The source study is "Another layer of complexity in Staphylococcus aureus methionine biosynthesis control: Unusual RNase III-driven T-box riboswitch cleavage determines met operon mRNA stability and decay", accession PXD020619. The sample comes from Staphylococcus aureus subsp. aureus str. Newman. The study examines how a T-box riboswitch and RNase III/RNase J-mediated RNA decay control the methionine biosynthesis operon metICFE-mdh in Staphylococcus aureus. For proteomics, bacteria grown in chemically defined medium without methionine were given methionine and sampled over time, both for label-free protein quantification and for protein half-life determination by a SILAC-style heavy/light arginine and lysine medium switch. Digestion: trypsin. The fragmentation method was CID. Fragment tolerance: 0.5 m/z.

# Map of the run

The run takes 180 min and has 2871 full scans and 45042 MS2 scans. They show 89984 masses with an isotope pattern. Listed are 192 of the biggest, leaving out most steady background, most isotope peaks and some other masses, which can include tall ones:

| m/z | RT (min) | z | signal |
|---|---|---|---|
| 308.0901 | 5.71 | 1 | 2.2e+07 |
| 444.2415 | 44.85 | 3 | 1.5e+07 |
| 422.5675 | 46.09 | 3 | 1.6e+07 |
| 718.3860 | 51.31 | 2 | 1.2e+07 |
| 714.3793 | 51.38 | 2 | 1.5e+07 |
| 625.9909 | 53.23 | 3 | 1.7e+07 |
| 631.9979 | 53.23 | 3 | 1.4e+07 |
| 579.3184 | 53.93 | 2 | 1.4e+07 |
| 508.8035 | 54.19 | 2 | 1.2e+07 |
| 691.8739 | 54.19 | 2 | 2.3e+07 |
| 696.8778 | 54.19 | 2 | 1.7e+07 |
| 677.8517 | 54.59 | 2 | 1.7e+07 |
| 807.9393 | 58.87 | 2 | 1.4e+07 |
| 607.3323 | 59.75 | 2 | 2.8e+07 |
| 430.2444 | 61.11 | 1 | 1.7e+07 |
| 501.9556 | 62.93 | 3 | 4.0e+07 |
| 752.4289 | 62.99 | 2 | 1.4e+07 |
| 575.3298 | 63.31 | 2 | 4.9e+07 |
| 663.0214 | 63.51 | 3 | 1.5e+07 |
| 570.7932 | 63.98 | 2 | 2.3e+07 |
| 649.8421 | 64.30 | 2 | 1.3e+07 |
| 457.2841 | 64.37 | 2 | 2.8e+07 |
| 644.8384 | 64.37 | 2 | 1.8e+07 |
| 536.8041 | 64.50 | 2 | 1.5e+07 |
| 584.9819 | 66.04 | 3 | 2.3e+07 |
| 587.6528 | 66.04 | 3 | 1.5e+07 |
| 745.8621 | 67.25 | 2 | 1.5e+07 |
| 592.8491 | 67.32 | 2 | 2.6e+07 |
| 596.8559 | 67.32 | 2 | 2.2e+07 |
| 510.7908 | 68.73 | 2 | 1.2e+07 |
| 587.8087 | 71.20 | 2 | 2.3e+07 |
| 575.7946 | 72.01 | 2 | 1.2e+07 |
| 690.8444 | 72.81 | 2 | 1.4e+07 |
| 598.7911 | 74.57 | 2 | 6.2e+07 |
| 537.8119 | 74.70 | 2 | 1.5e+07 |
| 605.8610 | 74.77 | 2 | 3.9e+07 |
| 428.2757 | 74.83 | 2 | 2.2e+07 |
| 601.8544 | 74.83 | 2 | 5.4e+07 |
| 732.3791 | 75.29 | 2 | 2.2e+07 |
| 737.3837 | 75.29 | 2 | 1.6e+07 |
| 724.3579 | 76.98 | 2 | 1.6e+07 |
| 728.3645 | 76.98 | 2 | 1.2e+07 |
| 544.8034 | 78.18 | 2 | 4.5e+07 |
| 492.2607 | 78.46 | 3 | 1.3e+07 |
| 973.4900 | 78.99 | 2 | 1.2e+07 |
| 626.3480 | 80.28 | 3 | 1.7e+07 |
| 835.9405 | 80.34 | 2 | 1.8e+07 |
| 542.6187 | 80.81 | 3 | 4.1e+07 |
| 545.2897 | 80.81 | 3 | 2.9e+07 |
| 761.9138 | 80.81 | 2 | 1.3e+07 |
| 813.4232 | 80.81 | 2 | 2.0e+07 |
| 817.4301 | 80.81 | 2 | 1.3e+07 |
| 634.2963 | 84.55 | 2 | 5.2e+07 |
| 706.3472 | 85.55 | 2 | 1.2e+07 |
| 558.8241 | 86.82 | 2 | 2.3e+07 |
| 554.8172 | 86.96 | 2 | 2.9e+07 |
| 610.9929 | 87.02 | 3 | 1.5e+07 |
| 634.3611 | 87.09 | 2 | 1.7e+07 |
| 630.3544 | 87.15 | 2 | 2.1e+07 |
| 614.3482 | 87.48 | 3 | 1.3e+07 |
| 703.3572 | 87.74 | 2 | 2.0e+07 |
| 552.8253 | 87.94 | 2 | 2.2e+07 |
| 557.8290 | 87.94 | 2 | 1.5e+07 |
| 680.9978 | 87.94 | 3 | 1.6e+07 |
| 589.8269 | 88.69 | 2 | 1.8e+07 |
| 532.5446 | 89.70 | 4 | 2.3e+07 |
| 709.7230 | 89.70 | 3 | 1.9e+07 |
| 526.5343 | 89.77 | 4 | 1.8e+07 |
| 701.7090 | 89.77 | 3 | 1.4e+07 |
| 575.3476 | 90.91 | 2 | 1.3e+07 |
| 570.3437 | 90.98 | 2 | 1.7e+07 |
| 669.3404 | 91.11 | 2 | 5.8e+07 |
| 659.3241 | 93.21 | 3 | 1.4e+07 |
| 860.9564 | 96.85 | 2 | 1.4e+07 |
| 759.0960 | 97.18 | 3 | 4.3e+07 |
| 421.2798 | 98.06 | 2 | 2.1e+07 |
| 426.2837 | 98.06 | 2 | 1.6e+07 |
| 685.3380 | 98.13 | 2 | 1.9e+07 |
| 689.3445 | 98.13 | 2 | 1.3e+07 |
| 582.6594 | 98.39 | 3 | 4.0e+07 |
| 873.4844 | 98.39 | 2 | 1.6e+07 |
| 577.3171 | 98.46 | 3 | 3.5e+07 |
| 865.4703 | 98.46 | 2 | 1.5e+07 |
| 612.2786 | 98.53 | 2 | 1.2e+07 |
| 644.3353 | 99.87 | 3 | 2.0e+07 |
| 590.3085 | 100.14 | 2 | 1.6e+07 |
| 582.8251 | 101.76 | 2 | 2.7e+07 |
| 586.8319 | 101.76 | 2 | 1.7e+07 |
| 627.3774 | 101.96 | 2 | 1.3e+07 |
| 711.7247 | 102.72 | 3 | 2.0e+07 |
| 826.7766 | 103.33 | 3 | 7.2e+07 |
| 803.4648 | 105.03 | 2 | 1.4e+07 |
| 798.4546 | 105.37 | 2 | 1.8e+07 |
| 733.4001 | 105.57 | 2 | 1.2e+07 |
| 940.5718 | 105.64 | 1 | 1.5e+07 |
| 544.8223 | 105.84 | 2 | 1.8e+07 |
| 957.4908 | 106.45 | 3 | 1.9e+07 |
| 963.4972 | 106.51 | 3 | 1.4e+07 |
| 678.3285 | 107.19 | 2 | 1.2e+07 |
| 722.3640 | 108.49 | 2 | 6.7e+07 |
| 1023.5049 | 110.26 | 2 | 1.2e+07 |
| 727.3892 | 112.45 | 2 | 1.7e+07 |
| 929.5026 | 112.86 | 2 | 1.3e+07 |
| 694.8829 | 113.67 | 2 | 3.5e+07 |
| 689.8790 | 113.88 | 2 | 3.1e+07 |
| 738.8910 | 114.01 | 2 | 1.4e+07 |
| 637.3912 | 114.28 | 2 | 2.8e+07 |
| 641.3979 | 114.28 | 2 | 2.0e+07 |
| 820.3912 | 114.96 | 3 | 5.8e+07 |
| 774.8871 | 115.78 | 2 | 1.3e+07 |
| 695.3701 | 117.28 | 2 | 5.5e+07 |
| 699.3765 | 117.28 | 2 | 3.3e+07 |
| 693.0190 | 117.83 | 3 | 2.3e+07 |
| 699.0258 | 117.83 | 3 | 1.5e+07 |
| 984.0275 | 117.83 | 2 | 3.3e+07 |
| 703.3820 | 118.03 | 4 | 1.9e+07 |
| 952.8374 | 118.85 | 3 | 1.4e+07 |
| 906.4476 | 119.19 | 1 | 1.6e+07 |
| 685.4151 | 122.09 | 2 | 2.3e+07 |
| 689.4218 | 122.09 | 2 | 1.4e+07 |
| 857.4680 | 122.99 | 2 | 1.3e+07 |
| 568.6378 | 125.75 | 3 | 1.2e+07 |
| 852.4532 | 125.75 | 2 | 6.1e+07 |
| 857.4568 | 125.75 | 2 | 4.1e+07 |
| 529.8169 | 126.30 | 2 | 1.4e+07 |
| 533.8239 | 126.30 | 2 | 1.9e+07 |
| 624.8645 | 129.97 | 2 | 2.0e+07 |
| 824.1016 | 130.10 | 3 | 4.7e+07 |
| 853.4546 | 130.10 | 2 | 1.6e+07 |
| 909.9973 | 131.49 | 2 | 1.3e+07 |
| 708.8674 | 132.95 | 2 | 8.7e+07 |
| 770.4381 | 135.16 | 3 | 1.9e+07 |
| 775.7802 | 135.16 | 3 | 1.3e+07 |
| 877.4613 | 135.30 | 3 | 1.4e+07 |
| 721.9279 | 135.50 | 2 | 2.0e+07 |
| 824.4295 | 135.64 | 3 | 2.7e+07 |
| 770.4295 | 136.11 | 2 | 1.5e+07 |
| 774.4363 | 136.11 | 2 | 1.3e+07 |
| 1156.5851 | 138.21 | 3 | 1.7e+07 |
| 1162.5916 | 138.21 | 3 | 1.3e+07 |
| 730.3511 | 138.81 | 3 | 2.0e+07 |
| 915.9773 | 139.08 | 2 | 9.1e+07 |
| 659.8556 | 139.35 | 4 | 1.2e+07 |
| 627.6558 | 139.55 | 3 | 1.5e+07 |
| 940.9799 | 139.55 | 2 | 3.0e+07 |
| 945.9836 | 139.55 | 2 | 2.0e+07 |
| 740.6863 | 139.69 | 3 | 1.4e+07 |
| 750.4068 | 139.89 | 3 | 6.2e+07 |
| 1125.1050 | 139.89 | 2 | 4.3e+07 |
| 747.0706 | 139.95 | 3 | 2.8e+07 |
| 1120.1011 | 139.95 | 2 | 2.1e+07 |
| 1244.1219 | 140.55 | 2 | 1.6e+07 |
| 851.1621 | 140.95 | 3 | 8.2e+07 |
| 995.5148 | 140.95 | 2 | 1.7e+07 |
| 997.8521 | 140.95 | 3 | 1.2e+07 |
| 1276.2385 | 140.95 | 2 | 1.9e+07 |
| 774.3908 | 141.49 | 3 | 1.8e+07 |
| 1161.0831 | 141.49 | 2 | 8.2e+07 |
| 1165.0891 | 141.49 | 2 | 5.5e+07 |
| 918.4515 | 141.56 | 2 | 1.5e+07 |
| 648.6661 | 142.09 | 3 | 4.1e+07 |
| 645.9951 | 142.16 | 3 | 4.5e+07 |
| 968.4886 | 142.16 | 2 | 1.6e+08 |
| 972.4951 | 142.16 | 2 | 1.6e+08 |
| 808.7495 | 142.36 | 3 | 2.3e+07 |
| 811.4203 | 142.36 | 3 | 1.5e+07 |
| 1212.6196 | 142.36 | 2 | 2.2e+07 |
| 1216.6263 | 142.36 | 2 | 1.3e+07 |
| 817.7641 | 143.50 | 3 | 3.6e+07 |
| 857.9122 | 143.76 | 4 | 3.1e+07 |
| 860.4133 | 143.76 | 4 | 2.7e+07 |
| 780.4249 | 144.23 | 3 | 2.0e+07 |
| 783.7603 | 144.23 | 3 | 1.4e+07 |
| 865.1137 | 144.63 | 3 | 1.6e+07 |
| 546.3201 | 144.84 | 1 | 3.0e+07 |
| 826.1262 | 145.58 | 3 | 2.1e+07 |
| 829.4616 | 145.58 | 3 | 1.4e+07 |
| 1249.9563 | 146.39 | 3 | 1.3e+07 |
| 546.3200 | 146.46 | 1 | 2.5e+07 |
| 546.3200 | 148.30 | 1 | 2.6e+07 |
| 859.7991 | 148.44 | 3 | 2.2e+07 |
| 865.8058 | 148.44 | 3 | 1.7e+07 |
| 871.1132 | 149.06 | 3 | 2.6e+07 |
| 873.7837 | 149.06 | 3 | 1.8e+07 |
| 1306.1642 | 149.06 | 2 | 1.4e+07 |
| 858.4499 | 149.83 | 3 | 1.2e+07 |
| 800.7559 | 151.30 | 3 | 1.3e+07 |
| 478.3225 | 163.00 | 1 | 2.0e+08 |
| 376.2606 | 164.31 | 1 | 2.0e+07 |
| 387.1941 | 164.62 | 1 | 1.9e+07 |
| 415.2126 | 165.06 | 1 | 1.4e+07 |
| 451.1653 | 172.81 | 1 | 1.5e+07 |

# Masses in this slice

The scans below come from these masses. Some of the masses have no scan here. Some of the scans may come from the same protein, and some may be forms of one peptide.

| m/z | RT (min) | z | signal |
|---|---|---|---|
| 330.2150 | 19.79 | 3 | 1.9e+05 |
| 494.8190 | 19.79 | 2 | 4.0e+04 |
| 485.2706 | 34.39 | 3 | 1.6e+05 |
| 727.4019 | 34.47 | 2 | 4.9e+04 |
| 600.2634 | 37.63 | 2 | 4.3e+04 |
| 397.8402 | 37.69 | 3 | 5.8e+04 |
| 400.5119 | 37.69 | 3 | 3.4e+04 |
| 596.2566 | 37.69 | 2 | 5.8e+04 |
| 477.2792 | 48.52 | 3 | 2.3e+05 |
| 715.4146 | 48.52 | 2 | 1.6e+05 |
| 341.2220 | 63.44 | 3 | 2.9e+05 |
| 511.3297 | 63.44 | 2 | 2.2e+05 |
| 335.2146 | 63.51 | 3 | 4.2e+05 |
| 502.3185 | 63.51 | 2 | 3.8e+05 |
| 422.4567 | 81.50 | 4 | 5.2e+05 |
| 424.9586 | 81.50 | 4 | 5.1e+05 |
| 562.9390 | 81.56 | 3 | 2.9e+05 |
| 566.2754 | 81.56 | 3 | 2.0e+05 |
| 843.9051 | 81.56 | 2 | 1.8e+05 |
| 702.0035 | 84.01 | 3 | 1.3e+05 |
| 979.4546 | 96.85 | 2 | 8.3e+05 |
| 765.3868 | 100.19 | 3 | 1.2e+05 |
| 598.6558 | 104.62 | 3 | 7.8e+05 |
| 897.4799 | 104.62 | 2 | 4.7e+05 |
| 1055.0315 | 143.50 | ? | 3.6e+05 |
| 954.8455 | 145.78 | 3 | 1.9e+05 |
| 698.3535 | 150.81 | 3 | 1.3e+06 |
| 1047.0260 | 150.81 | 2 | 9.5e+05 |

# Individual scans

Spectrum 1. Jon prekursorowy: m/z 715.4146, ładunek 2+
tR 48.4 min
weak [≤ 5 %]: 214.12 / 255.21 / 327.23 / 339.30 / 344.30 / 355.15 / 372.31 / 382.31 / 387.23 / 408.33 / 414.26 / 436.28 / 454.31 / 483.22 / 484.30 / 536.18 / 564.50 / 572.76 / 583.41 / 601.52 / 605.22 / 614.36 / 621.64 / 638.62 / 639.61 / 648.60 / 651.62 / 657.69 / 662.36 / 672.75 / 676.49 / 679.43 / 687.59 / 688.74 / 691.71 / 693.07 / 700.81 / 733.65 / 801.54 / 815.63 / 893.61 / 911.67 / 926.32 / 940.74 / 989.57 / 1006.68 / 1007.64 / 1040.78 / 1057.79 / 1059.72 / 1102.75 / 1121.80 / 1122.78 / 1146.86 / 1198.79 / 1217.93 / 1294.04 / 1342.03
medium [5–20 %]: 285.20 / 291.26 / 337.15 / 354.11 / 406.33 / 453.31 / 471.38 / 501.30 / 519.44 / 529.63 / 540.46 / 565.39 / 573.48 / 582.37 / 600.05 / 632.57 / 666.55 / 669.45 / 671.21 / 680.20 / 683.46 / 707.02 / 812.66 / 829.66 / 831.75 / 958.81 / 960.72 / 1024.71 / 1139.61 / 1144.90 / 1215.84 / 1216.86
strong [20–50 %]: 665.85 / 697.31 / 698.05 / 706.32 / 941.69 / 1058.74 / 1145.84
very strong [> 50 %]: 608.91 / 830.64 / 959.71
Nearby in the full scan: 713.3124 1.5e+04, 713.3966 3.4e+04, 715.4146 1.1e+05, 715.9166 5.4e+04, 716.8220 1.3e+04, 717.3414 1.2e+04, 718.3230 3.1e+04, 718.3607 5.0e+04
Peptide: VNASVEPTLIDK(+8)K(+8)
Confidence: 99%
From: Homoserine dehydrogenase (metL, A0A0H3K8E1)
Fragment annotation: y2 (291.26) | y3 (406.33) | y4 (519.44) | y5 (632.57) | y6 (733.65) | y7 (830.64) | y8 (959.71) | y9 (1058.74) | y10 (1145.84) | y10++ (573.48) | y11 (1216.86) | y11++ (608.91) | y12++ (665.85) | b2 (214.12) | b3 (285.20) | b4 (372.31) | b5 (471.38) | b7 (697.31) | b9 (911.67) | b10 (1024.71) | b11 (1139.61) | y7-H2O (812.66) | y8-H2O (941.69) | y9-H2O (1040.78) | y11-H2O (1198.79) | b4-H2O (354.11) | b5-H2O (453.31) | b6-H2O (582.37) | b7-H2O (679.43) | b9-H2O (893.61) | b10-H2O (1006.68) | b10-NH3 (1007.64) | b11-H2O (1121.80) | a4 (344.30) | y11-H2O++ or b6 (600.05) | p-H2O++ (706.32) | y7 M+1 (831.75) | y8 M+1 (960.72) | y9 M+1 (1059.72) | y10 M+1 (1146.86) | y11 M+1 (1217.93)

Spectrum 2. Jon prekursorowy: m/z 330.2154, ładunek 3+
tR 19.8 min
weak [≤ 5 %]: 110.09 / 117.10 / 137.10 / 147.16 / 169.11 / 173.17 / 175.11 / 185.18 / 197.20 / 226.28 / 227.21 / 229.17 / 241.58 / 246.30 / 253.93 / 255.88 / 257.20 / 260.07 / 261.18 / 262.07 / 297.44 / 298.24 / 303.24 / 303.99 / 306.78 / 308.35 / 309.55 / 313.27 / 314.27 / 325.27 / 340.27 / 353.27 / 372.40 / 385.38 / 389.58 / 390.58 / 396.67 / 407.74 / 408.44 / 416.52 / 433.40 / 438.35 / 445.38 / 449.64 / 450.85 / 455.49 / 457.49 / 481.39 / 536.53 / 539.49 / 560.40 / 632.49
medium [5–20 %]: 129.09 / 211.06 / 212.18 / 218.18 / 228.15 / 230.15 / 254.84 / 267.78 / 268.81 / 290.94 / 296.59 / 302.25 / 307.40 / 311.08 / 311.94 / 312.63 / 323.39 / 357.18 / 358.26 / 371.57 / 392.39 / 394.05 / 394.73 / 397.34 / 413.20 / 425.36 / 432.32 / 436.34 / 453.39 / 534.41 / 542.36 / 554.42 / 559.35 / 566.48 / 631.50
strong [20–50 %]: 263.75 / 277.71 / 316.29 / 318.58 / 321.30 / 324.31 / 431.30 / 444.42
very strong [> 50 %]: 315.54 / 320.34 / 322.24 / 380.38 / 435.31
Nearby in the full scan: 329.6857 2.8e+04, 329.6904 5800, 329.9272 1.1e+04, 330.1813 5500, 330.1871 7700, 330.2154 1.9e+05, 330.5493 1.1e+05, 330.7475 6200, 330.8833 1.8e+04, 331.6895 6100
Peptide: TKKPVIFR
Confidence: 99%
From: Isoleucine--tRNA ligase (ileS, A6QG93)
Fragment annotation: y1 (175.11) | y2 (322.24) | y3 (435.31) | y3++ (218.18) | y4 (534.41) | y5 (631.50) | y6++ (380.38) | y7++ (444.42) | b2 (230.15) | b4++ (228.15) | b5 (554.42) | b5++ (277.71) | b5-H2O++ (268.81) | p-H2O+++ (324.31) | y3 M+1 (436.34) | y5 M+1 (632.49)

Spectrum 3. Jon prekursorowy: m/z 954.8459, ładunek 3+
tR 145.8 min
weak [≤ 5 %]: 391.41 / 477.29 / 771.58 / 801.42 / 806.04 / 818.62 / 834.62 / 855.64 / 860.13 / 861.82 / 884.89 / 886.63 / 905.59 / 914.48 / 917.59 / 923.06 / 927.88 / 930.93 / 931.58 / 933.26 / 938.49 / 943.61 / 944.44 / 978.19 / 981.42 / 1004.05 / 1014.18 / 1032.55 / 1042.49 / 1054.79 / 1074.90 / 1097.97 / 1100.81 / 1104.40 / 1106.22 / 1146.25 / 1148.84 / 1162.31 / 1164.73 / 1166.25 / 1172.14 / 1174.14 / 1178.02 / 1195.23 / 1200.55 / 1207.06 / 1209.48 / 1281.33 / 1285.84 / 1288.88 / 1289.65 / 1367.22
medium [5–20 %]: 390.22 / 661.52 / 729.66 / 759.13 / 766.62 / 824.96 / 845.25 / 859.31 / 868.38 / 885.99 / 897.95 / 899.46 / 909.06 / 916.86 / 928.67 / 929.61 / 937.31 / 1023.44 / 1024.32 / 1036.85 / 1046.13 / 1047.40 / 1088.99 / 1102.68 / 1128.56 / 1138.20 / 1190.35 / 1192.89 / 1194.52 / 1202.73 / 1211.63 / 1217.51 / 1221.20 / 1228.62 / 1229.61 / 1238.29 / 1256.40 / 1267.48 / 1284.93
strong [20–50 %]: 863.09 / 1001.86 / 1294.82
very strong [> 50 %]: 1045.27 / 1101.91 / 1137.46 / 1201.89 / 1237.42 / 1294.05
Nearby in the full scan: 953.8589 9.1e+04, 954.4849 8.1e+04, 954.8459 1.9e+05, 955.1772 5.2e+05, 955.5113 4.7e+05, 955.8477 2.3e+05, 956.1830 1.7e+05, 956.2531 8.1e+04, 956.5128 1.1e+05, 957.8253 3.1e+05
Peptide: YIIAEALSDAVAEALDWDKASIKLEK
Confidence: 98%
From: Isoleucine--tRNA ligase (ileS, A6QG93)
Fragment annotation: y13++ (759.13) | y15++ (859.31) | y18++ (1001.86) | y19++ (1045.27) | y20++ (1101.91) | y21++ (1137.46) | y22++ (1201.89) | y23++ (1237.42) | y24++ (1294.05) | y24+++ (863.09) | b3 (390.22) | b6 (661.52) | b17++ or y8 (916.86)

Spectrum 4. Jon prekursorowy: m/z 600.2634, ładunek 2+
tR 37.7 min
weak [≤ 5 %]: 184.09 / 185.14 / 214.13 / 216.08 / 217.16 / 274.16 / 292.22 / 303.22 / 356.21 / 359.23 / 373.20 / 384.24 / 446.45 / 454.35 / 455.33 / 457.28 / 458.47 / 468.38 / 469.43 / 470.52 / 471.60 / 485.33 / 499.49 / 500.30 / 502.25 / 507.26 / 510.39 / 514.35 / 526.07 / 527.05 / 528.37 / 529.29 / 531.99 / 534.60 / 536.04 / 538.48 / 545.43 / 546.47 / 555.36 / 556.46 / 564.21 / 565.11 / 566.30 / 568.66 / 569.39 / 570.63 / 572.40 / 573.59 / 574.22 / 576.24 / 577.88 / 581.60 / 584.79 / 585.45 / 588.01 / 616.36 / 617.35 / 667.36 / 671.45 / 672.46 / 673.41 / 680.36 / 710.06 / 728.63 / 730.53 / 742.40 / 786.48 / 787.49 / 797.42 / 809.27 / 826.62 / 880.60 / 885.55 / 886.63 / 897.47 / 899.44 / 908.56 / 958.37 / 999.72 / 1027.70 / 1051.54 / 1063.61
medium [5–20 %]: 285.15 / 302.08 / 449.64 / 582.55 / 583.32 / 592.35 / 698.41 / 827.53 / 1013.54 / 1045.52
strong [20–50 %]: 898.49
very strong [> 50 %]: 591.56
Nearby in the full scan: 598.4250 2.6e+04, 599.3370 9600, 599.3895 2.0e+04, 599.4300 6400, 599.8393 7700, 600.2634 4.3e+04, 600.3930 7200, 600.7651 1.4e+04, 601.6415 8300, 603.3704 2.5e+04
Peptide: WDAEDQYHK(+8)
Confidence: 99%
From: Isoleucine--tRNA ligase (ileS, A6QG93)
Fragment annotation: y5 (698.41) | y6 (827.53) | y7 (898.49) | y7++ (449.64) | y8 (1013.54) | y8++ (507.26) | b2 (302.08) | b3 (373.20) | b5 (617.35) | b8 (1045.52) | y5-H2O (680.36) | p-H2O++ (591.56) | y7 M+1 (899.44)

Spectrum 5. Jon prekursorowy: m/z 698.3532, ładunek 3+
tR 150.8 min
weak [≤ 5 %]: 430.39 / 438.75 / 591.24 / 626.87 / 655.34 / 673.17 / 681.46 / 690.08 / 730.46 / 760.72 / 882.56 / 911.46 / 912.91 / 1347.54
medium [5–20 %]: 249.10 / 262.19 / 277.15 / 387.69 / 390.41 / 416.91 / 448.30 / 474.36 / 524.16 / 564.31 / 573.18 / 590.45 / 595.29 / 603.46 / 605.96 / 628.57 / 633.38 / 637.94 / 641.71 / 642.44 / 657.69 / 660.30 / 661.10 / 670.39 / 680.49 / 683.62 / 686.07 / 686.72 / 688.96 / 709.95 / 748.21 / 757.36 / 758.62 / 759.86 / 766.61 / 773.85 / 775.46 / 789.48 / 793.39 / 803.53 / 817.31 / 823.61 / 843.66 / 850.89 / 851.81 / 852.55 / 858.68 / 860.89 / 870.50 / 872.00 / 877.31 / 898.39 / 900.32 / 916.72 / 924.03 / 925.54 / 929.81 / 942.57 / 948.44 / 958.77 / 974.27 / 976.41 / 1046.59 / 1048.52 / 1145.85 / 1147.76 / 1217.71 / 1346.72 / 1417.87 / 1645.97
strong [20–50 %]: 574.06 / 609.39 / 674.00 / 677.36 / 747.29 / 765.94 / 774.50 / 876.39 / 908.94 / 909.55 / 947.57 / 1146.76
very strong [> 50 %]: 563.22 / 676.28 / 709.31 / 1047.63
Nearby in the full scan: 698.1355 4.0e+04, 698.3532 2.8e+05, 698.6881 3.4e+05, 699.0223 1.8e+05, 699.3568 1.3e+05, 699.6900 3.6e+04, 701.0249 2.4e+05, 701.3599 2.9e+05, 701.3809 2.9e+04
Compared with scan 3, this peptide measures about 769.48 Da lighter. Shared peaks include scan 3's b3. Shifted by that mass, divided by the ion's charge: scan 3's y15++ to 474.36 (y8++ here), y19++ to 660.30 (y12++ here), y22++ to 817.31 (y15++ here), y23++ to 852.55 (y16++ here), y24++ to 908.94 (y17++ here).
Peptide: YIIAEALSDAVAEALDWDK
Confidence: 99%
From: Isoleucine--tRNA ligase (ileS, A6QG93)
Fragment annotation: y2 (262.19) | y3 (448.30) | y4 (563.22) | y5 (676.28) | y6 (747.29) | y7 (876.39) | y7++ (438.75) | y8 (947.57) | y8++ (474.36) | y9 (1046.59) | y12++ (660.30) | y15++ (817.31) | y16++ (852.55) | y17++ (908.94) | b2 (277.15) | b3 (390.41) | b5 (590.45) | b7 (774.50) | b9 (976.41) | b10 (1047.63) | b11 (1146.76) | b11++ (574.06) | b12 (1217.71) | b12++ (609.39) | b13 (1346.72) | b13++ (674.00) | b14 (1417.87) | b14++ (709.31) | b15++ (765.94) | b16 (1645.97) | b16++ (823.61) | b17++ (916.72) | b18++ (974.27) | y6-NH3 (730.46) | a2 (249.10) | y9++ or b10++ (524.16) | y4 M+1 (564.31) | y6 M+1 (748.21) | b7 M+1 (775.46) | y7 M+1 (877.31) | y8 M+1 (948.44) | b10 M+1 (1048.52) | b11 M+1 (1147.76) | b13 M+1 (1347.54)

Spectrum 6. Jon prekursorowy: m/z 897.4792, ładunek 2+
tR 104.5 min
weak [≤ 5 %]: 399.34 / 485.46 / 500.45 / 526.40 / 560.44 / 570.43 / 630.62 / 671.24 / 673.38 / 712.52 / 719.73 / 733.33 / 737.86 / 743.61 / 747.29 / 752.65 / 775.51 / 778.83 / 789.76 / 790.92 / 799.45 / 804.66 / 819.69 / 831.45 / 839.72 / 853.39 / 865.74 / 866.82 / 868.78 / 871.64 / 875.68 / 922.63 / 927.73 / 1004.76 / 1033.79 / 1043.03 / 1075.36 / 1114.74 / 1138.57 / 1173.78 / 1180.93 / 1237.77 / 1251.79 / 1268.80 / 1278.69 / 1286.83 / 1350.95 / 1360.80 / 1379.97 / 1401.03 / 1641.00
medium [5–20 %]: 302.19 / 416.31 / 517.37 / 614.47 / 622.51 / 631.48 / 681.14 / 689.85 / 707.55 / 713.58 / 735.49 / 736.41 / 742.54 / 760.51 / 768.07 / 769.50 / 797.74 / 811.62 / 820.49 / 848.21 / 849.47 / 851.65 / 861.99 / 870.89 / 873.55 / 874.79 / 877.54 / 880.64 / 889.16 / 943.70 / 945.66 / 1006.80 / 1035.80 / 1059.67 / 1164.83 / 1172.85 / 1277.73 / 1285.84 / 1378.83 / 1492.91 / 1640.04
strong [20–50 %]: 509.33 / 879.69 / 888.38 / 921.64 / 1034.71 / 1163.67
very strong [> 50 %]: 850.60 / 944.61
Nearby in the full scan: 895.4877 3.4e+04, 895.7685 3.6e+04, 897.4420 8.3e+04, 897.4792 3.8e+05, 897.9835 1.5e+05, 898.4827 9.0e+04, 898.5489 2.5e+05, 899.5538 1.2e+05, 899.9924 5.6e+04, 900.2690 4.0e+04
Peptide: VR(+10)QDILDAIENTNFK(+8)
Confidence: 99%
From: Isoleucine--tRNA ligase (ileS, A6QG93)
Fragment annotation: y2 (302.19) | y3 (416.31) | y4 (517.37) | y5 (631.48) | y6 (760.51) | y7 (873.55) | y8 (944.61) | y9 (1059.67) | y10 (1172.85) | y11 (1285.84) | y14++ (848.21) | b4 (509.33) | b5 (622.51) | b6 (735.49) | b7 (850.60) | b8 (921.64) | b9 (1034.71) | b10 (1163.67) | b11 (1277.73) | b12 (1378.83) | b13 (1492.91) | b14 (1640.04) | b14++ (820.49) | y3-NH3 (399.34) | y4-NH3 (500.45) | y5-NH3 (614.47) | y6-H2O (742.54) | y11-NH3 (1268.80) | b12-H2O (1360.80) | a6 (707.55) | a9 (1006.80) | p-H2O++ (888.38) | b6 M+1 (736.41) | y6-H2O M+1 (743.61) | b7 M+1 (851.65) | b8 M+1 (922.63) | y8 M+1 (945.66) | b9 M+1 (1035.80) | b10 M+1 (1164.83) | y10 M+1 (1173.78) | b11 M+1 (1278.69) | y11 M+1 (1286.83) | b12 M+1 (1379.97) | b14 M+1 (1641.00)

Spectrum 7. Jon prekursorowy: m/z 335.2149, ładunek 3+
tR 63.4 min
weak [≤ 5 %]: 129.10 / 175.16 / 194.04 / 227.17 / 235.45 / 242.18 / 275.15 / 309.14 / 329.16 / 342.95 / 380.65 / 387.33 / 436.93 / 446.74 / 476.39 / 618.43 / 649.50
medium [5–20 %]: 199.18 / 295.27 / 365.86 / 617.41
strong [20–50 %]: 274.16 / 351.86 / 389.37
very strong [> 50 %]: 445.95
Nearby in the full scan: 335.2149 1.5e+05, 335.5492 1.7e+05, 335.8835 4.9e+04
Peptide: ILKDFIVR
Confidence: 99%
From: Isoleucine--tRNA ligase (ileS, A6QG93)
Fragment annotation: y1 (175.16) | y2 (274.16) | y3 (387.33) | y5 (649.50) | y6++ (389.37) | y7++ (445.95) | b2 (227.17) | b5 (617.41) | b6++ (365.86) | a2 (199.18) | b5 M+1 (618.43)

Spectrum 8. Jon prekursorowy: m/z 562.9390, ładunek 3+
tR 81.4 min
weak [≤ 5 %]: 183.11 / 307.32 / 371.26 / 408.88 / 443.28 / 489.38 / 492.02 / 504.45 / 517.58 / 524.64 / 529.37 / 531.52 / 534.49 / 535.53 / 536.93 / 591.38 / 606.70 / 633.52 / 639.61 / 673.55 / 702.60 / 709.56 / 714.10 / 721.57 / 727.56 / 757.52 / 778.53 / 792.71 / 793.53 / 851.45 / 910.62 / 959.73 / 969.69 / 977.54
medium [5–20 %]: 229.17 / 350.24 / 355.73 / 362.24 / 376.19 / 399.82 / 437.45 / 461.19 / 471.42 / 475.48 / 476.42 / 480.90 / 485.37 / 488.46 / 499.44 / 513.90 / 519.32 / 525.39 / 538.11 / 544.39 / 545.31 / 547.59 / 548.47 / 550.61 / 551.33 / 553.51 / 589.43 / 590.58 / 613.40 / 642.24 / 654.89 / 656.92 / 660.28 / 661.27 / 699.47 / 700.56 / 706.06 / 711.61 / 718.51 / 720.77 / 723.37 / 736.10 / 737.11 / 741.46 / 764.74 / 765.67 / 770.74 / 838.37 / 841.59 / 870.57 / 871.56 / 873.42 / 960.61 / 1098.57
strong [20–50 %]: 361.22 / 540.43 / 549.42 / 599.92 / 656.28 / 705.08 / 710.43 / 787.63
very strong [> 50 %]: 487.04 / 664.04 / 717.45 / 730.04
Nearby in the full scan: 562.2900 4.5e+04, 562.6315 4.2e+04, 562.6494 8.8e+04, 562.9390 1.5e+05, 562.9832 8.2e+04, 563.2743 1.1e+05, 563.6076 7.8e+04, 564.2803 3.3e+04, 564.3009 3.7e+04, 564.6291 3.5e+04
Peptide: LDFITHSYPHDWR
Confidence: 99%
From: Isoleucine--tRNA ligase (ileS, A6QG93)
Fragment annotation: y2 (361.22) | y3 (476.42) | y4 (613.40) | y5 (710.43) | y6 (873.42) | y7++ (480.90) | y8++ (549.42) | y9++ (599.92) | y10++ (656.28) | y11++ (730.04) | y11+++ (487.04) | y12++ (787.63) | y12+++ (525.39) | b2 (229.17) | b3 (376.19) | b8 (977.54) | b11++ (664.04) | y8-H2O++ (540.43) | y2 M+1 (362.24) | y5 M+1 (711.61)

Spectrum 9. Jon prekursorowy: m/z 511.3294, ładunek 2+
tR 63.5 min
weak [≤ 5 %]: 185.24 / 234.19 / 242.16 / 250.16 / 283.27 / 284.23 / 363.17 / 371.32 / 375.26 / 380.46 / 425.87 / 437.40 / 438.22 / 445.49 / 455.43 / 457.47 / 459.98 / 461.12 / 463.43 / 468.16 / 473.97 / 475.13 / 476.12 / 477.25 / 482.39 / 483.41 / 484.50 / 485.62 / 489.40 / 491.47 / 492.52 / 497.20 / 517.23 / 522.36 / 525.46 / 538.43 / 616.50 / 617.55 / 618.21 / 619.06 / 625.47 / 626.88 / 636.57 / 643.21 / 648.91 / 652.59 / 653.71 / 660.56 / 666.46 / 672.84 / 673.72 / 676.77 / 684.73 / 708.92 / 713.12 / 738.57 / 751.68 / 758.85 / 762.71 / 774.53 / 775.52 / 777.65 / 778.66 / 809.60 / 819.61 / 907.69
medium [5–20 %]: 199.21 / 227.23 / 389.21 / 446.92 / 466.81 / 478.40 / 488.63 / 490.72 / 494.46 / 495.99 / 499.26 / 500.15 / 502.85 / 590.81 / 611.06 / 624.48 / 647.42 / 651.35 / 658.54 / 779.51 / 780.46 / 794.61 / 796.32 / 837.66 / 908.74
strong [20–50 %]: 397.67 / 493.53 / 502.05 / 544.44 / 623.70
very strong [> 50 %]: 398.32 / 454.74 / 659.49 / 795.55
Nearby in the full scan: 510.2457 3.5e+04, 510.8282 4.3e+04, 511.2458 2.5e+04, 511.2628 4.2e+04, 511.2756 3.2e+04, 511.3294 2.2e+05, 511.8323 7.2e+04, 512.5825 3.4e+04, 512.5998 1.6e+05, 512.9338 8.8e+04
Compared with scan 7, the neutral mass is about 18.02 Da heavier. Shared peaks include that scan's b2. Moved by the same mass, divided by the ion's charge: that scan's y6++ to 398.32, y7++ to 454.74.
Peptide: ILK(+8)DFIVR(+10)
Confidence: 99%
From: Isoleucine--tRNA ligase (ileS, A6QG93)
Fragment annotation: y1 (185.24) | y2 (284.23) | y4 (544.44) | y5 (659.49) | y6 (795.55) | y6++ (398.32) | y7 (908.74) | y7++ (454.74) | b2 (227.23) | b4 (478.40) | b6 (738.57) | b7 (837.66) | b7-H2O (819.61) | a2 (199.21) | p-H2O++ (502.05) | y5 M+1 (660.56)

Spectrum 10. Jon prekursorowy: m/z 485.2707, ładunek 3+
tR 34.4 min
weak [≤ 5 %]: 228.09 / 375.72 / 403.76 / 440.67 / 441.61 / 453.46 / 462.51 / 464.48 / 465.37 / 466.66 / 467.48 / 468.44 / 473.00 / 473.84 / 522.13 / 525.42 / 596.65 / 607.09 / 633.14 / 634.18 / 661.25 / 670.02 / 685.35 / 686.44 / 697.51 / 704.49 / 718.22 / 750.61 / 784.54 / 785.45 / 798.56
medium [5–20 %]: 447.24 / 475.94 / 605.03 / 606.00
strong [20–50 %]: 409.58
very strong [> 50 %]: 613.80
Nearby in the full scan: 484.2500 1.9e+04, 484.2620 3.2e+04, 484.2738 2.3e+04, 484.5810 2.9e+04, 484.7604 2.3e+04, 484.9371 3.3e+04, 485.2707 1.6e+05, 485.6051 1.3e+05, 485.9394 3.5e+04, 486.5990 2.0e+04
Peptide: GGLPNK(+8)EPQIQEK(+8)
Confidence: 99%
From: Isoleucine--tRNA ligase (ileS, A6QG93)
Fragment annotation: y6 (750.61) | y6++ (375.72) | y10++ (613.80) | y10+++ (409.58) | b3 (228.09) | b7 (704.49) | y10-H2O++ (605.03) | b8-NH3 (784.54) | b8-NH3 M+1 (785.45)

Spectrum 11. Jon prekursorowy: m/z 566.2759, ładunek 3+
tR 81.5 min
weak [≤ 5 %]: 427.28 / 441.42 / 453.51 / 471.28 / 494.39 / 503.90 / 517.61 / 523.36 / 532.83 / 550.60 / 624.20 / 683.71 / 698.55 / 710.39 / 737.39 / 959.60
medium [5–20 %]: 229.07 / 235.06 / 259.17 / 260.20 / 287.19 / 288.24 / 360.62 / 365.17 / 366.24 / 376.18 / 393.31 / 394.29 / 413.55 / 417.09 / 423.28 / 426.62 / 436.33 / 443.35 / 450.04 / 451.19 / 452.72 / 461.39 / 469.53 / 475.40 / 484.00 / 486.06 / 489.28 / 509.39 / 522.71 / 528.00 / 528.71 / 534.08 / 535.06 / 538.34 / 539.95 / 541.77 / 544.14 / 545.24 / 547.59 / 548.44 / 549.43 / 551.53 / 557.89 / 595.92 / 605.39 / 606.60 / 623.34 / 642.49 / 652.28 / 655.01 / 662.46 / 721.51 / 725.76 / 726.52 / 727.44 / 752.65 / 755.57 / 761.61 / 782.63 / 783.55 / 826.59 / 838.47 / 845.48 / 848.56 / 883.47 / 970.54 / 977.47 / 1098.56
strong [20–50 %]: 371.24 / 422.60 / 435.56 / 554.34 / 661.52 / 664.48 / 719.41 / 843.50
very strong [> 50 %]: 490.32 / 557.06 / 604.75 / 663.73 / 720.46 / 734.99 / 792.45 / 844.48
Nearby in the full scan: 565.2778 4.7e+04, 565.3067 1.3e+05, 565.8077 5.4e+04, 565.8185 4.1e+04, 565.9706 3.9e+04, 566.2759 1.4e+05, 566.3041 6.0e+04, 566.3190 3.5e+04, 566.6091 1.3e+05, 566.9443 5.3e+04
Against scan 8, this peptide measures about 10.01 Da heavier. Recurring here: that scan's b2, b3, b8 and b11++. Moved by the same mass, divided by the ion's charge: scan 8's y2 to 371.24, y4 to 623.34, y5 to 720.46, y6 to 883.47, y8++ to 554.34.
Peptide: LDFITHSYPHDWR(+10)
Confidence: 99%
From: Isoleucine--tRNA ligase (ileS, A6QG93)
Fragment annotation: y2 (371.24) | y4 (623.34) | y5 (720.46) | y5++ (360.62) | y6 (883.47) | y7 (970.54) | y8++ (554.34) | y9++ (604.75) | y10++ (661.52) | y11++ (734.99) | y11+++ (490.32) | y12++ (792.45) | b2 (229.07) | b3 (376.18) | b8 (977.47) | b11++ (663.73) | y9-H2O++ (595.92) | y12-H2O++ (783.55) | b4-H2O (471.28) | b11-H2O++ (655.01) | y7++ or y3 (486.06) | b9-H2O++ or y12+++ (528.71) | y5 M+1 (721.51)

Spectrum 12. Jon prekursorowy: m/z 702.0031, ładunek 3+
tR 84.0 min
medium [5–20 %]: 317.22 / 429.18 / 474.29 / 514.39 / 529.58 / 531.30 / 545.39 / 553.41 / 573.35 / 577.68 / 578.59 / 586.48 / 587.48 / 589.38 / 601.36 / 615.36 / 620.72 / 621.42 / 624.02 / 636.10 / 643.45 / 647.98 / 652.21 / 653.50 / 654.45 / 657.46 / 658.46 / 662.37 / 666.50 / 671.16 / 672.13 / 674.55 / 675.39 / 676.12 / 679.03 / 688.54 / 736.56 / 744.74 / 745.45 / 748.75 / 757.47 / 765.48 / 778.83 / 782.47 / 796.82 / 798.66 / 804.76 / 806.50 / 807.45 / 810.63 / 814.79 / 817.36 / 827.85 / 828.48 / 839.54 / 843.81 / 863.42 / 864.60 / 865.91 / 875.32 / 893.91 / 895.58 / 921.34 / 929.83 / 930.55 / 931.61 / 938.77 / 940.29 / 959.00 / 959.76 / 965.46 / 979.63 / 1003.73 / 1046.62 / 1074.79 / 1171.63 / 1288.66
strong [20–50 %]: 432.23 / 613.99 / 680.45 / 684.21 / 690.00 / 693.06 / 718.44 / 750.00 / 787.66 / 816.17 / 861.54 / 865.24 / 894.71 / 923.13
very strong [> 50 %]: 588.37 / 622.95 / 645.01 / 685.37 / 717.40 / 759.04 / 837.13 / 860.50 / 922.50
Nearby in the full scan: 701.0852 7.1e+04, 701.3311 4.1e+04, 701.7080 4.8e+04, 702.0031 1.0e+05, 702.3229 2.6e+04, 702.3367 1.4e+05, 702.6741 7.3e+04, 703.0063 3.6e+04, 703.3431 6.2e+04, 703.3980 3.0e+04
Peptide: RLGFAEADPTDDVEGVDAAR
Confidence: 99%
From: Homoserine dehydrogenase (metL, A0A0H3K8E1)
Fragment annotation: y3 (317.22) | y4 (432.23) | y5 (531.30) | y6 (588.37) | y7 (717.40) | y9 (931.61) | y10 (1046.62) | y12++ (622.95) | y13++ (680.45) | y16++ (816.17) | b4 (474.29) | b5 (545.39) | b7 (745.45) | b8 (860.50) | b11++ (587.48) | b12 (1288.66) | b12++ (645.01) | b14++ (759.04) | b15++ (787.66) | b16++ (837.13) | b17++ (894.71) | y12-H2O++ (613.99) | b6-NH3 (657.46) | b13-H2O++ (685.37) | b14-H2O++ (750.00) | b19++ or y19-H2O++ (965.46) | y6 M+1 (589.38) | y7 M+1 (718.44) | b8 M+1 (861.54)

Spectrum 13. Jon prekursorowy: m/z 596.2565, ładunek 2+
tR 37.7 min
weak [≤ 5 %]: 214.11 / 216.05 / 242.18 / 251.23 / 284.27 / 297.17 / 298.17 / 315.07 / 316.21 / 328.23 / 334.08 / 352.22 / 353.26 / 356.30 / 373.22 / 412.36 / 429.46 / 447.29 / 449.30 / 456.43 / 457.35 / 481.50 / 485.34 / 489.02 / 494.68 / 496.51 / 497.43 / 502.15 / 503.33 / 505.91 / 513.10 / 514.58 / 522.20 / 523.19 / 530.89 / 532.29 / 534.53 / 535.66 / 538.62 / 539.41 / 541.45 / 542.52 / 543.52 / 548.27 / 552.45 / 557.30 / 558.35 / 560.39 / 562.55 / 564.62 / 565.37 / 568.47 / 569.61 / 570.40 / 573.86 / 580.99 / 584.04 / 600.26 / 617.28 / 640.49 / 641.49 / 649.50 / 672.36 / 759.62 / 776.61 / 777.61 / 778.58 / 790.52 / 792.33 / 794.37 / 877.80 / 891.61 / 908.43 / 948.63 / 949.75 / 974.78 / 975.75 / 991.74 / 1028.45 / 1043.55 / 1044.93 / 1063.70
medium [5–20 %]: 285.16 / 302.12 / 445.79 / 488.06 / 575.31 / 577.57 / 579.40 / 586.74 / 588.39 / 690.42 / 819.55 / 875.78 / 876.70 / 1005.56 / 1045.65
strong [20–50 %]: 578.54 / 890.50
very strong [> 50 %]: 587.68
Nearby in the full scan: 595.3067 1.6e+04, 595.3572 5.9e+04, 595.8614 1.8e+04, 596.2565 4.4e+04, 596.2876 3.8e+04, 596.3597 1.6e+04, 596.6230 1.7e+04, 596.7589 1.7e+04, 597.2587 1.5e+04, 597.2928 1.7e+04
Compared with scan 4, this peptide measures about 8.01 Da lighter. The peaks in common include scan 4's b2, b3, b5 and b8. Moved by the same mass, divided by the ion's charge: that scan's y5 to 690.42, y6 to 819.55, y7 to 890.50, y7++ to 445.79, y8 to 1005.56.
Peptide: WDAEDQYHK
Confidence: 99%
From: Isoleucine--tRNA ligase (ileS, A6QG93)
Fragment annotation: y3 (447.29) | y4 (575.31) | y5 (690.42) | y6 (819.55) | y7 (890.50) | y7++ (445.79) | y8 (1005.56) | y8++ (503.33) | b2 (302.12) | b3 (373.22) | b5 (617.28) | b8 (1045.65) | p-H2O++ (587.68) | y7 M+1 (891.61)

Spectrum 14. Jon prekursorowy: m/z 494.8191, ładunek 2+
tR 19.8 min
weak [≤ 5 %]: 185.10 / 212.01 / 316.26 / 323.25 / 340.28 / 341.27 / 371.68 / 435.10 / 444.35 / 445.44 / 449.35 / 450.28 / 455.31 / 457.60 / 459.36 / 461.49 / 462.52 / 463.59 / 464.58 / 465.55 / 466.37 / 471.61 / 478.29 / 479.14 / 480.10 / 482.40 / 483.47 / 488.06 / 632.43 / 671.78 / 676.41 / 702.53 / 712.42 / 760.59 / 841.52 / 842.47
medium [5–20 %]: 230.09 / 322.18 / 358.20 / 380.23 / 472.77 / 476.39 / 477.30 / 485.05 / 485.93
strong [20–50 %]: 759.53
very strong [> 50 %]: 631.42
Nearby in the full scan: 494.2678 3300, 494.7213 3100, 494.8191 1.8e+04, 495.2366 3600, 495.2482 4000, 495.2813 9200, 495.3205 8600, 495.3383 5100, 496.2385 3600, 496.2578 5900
Same neutral mass as scan 2, at another charge and at about the same time. Shared peaks include scan 2's b2, y2, y5, y6++ and y7++.
Peptide: TKKPVIFR
Confidence: 99%
From: Isoleucine--tRNA ligase (ileS, A6QG93)
Fragment annotation: y2 (322.18) | y5 (631.42) | y6 (759.53) | y6++ (380.23) | y7++ (444.35) | b2 (230.09) | b3 (358.20) | b2-H2O (212.01) | b3-H2O (340.28) | p-H2O++ (485.93) | y5 M+1 (632.43) | y6 M+1 (760.59)

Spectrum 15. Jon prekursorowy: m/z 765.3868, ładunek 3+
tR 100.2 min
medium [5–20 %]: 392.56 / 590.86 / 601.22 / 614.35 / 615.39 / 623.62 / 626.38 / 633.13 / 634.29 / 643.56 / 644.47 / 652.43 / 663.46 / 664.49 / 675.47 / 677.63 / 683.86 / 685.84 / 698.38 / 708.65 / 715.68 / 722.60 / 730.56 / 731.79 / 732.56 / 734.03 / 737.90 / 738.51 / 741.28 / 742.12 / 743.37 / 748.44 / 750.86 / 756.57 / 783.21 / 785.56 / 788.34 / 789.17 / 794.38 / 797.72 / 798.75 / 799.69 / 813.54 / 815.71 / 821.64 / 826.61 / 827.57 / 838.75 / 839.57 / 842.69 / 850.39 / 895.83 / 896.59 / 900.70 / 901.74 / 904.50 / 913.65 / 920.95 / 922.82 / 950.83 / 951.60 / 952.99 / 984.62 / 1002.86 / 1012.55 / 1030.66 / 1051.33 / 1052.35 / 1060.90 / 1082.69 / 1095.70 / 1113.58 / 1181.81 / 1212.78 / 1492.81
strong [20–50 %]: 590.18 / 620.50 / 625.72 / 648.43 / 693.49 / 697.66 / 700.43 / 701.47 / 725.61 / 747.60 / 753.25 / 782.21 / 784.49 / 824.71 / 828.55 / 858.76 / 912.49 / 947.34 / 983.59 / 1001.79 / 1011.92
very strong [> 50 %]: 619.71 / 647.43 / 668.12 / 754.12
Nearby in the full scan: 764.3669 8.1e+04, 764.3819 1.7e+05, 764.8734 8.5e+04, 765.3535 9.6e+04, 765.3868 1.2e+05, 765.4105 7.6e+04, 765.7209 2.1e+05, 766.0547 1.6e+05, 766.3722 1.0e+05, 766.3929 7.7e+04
Peptide: EYTGKELEYVVAQHPFLDR
Confidence: 99%
From: Isoleucine--tRNA ligase (ileS, A6QG93)
Fragment annotation: y5 (647.43) | y6 (784.49) | y7 (912.49) | y8 (983.59) | y9 (1082.69) | y10 (1181.81) | y14++ (858.76) | y15++ (922.82) | y17++ (1001.79) | y17+++ (668.12) | b9 (1113.58) | b10 (1212.78) | b14++ (824.71) | b18++ (1060.90) | y5 M+1 (648.43) | y6 M+1 (785.56) | y7 M+1 (913.65) | y8 M+1 (984.62)

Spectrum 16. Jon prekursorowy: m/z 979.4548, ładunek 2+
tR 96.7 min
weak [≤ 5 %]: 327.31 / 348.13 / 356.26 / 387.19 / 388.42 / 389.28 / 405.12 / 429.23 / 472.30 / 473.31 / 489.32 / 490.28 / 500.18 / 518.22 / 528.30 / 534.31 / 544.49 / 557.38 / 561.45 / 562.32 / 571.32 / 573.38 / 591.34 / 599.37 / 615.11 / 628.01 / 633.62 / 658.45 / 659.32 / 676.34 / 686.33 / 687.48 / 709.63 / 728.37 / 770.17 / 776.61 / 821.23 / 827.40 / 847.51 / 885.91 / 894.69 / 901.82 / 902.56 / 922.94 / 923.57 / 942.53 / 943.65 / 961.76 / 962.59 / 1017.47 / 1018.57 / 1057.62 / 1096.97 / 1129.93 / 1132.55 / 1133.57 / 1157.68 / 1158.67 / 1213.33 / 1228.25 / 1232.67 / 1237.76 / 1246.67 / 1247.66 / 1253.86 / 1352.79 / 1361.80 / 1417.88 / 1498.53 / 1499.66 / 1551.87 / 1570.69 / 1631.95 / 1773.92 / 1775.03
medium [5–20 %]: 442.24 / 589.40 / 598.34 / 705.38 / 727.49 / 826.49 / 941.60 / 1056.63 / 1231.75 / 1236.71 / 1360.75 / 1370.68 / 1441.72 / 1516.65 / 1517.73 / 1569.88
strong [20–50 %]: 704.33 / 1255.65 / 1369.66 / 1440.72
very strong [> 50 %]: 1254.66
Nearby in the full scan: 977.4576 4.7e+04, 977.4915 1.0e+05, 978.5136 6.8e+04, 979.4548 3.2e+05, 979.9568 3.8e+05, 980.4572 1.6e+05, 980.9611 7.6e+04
Peptide: LGFAEADPTDDVEGVDAAR(+10)
Confidence: 99%
From: Homoserine dehydrogenase (metL, A0A0H3K8E1)
Fragment annotation: y4 (442.24) | y6 (598.34) | y7 (727.49) | y8 (826.49) | y9 (941.60) | y10 (1056.63) | y11 (1157.68) | y12 (1254.66) | y12++ (628.01) | y13 (1369.66) | y14 (1440.72) | y15 (1569.88) | y16++ (821.23) | y17++ (894.69) | b5 (518.22) | b6 (589.40) | b7 (704.33) | b10 (1017.47) | b11 (1132.55) | b12 (1231.75) | b13 (1360.75) | b15 (1516.65) | b16 (1631.95) | y12-H2O (1236.71) | y13-NH3 (1352.79) | b5-H2O (500.18) | b7-H2O (686.33) | a6 (561.45) | y6 M+1 (599.37) | b7-H2O M+1 (687.48) | b7 M+1 (705.38) | y7 M+1 (728.37) | y8 M+1 (827.40) | y9 M+1 (942.53) | y10 M+1 (1057.62) | b11 M+1 (1133.57) | y11 M+1 (1158.67) | b12 M+1 (1232.67) | y12 M+1 (1255.65) | b13 M+1 (1361.80) | y13 M+1 (1370.68) | y14 M+1 (1441.72) | b15 M+1 (1517.73) | y15 M+1 (1570.69)

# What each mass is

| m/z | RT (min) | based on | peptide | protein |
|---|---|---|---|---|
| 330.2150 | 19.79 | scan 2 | TKKPVIFR | ileS |
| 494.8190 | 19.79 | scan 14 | TKKPVIFR | ileS |
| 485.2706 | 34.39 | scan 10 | GGLPNK(+8)EPQIQEK(+8) | ileS |
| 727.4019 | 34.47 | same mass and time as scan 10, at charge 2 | GGLPNK(+8)EPQIQEK(+8) | ileS |
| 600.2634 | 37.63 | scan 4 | WDAEDQYHK(+8) | ileS |
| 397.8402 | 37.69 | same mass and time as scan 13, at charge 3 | WDAEDQYHK | ileS |
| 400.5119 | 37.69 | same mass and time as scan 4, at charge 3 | WDAEDQYHK(+8) | ileS |
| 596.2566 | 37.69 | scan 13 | WDAEDQYHK | ileS |
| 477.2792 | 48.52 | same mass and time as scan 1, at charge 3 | VNASVEPTLIDK(+8)K(+8) | metL |
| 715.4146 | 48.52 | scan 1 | VNASVEPTLIDK(+8)K(+8) | metL |
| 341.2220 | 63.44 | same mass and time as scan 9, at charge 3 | ILK(+8)DFIVR(+10) | ileS |
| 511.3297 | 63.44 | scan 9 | ILK(+8)DFIVR(+10) | ileS |
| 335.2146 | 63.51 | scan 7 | ILKDFIVR | ileS |
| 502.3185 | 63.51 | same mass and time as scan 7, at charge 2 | ILKDFIVR | ileS |
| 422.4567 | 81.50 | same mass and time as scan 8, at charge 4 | LDFITHSYPHDWR | ileS |
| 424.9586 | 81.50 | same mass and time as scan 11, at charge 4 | LDFITHSYPHDWR(+10) | ileS |
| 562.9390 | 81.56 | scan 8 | LDFITHSYPHDWR | ileS |
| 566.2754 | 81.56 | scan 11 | LDFITHSYPHDWR(+10) | ileS |
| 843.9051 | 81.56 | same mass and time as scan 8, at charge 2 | LDFITHSYPHDWR | ileS |
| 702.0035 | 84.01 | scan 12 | RLGFAEADPTDDVEGVDAAR | metL |
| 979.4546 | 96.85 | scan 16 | LGFAEADPTDDVEGVDAAR(+10) | metL |
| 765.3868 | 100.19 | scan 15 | EYTGKELEYVVAQHPFLDR | ileS |
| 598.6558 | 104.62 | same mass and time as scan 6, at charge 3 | VR(+10)QDILDAIENTNFK(+8) | ileS |
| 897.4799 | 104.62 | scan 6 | VR(+10)QDILDAIENTNFK(+8) | ileS |
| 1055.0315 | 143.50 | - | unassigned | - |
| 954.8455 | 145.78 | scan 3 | YIIAEALSDAVAEALDWDKASIKLEK | ileS |
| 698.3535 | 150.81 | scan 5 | YIIAEALSDAVAEALDWDK | ileS |
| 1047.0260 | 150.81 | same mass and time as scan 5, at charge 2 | YIIAEALSDAVAEALDWDK | ileS |

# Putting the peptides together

- Scans 1, 12 and 16: 3 peptides of Homoserine dehydrogenase (metL, A0A0H3K8E1). These scans cover residues 185-204 and 259-271 of its 426 residues.
- Scans 2, 3, 4, 5, 6, 7, 8, 9, 10, 11, 13, 14 and 15: 9 peptides of Isoleucine--tRNA ligase (ileS, A6QG93). These scans cover residues 18-39, 72-79, 261-305, 387-407 and 419-433 of its 917 residues.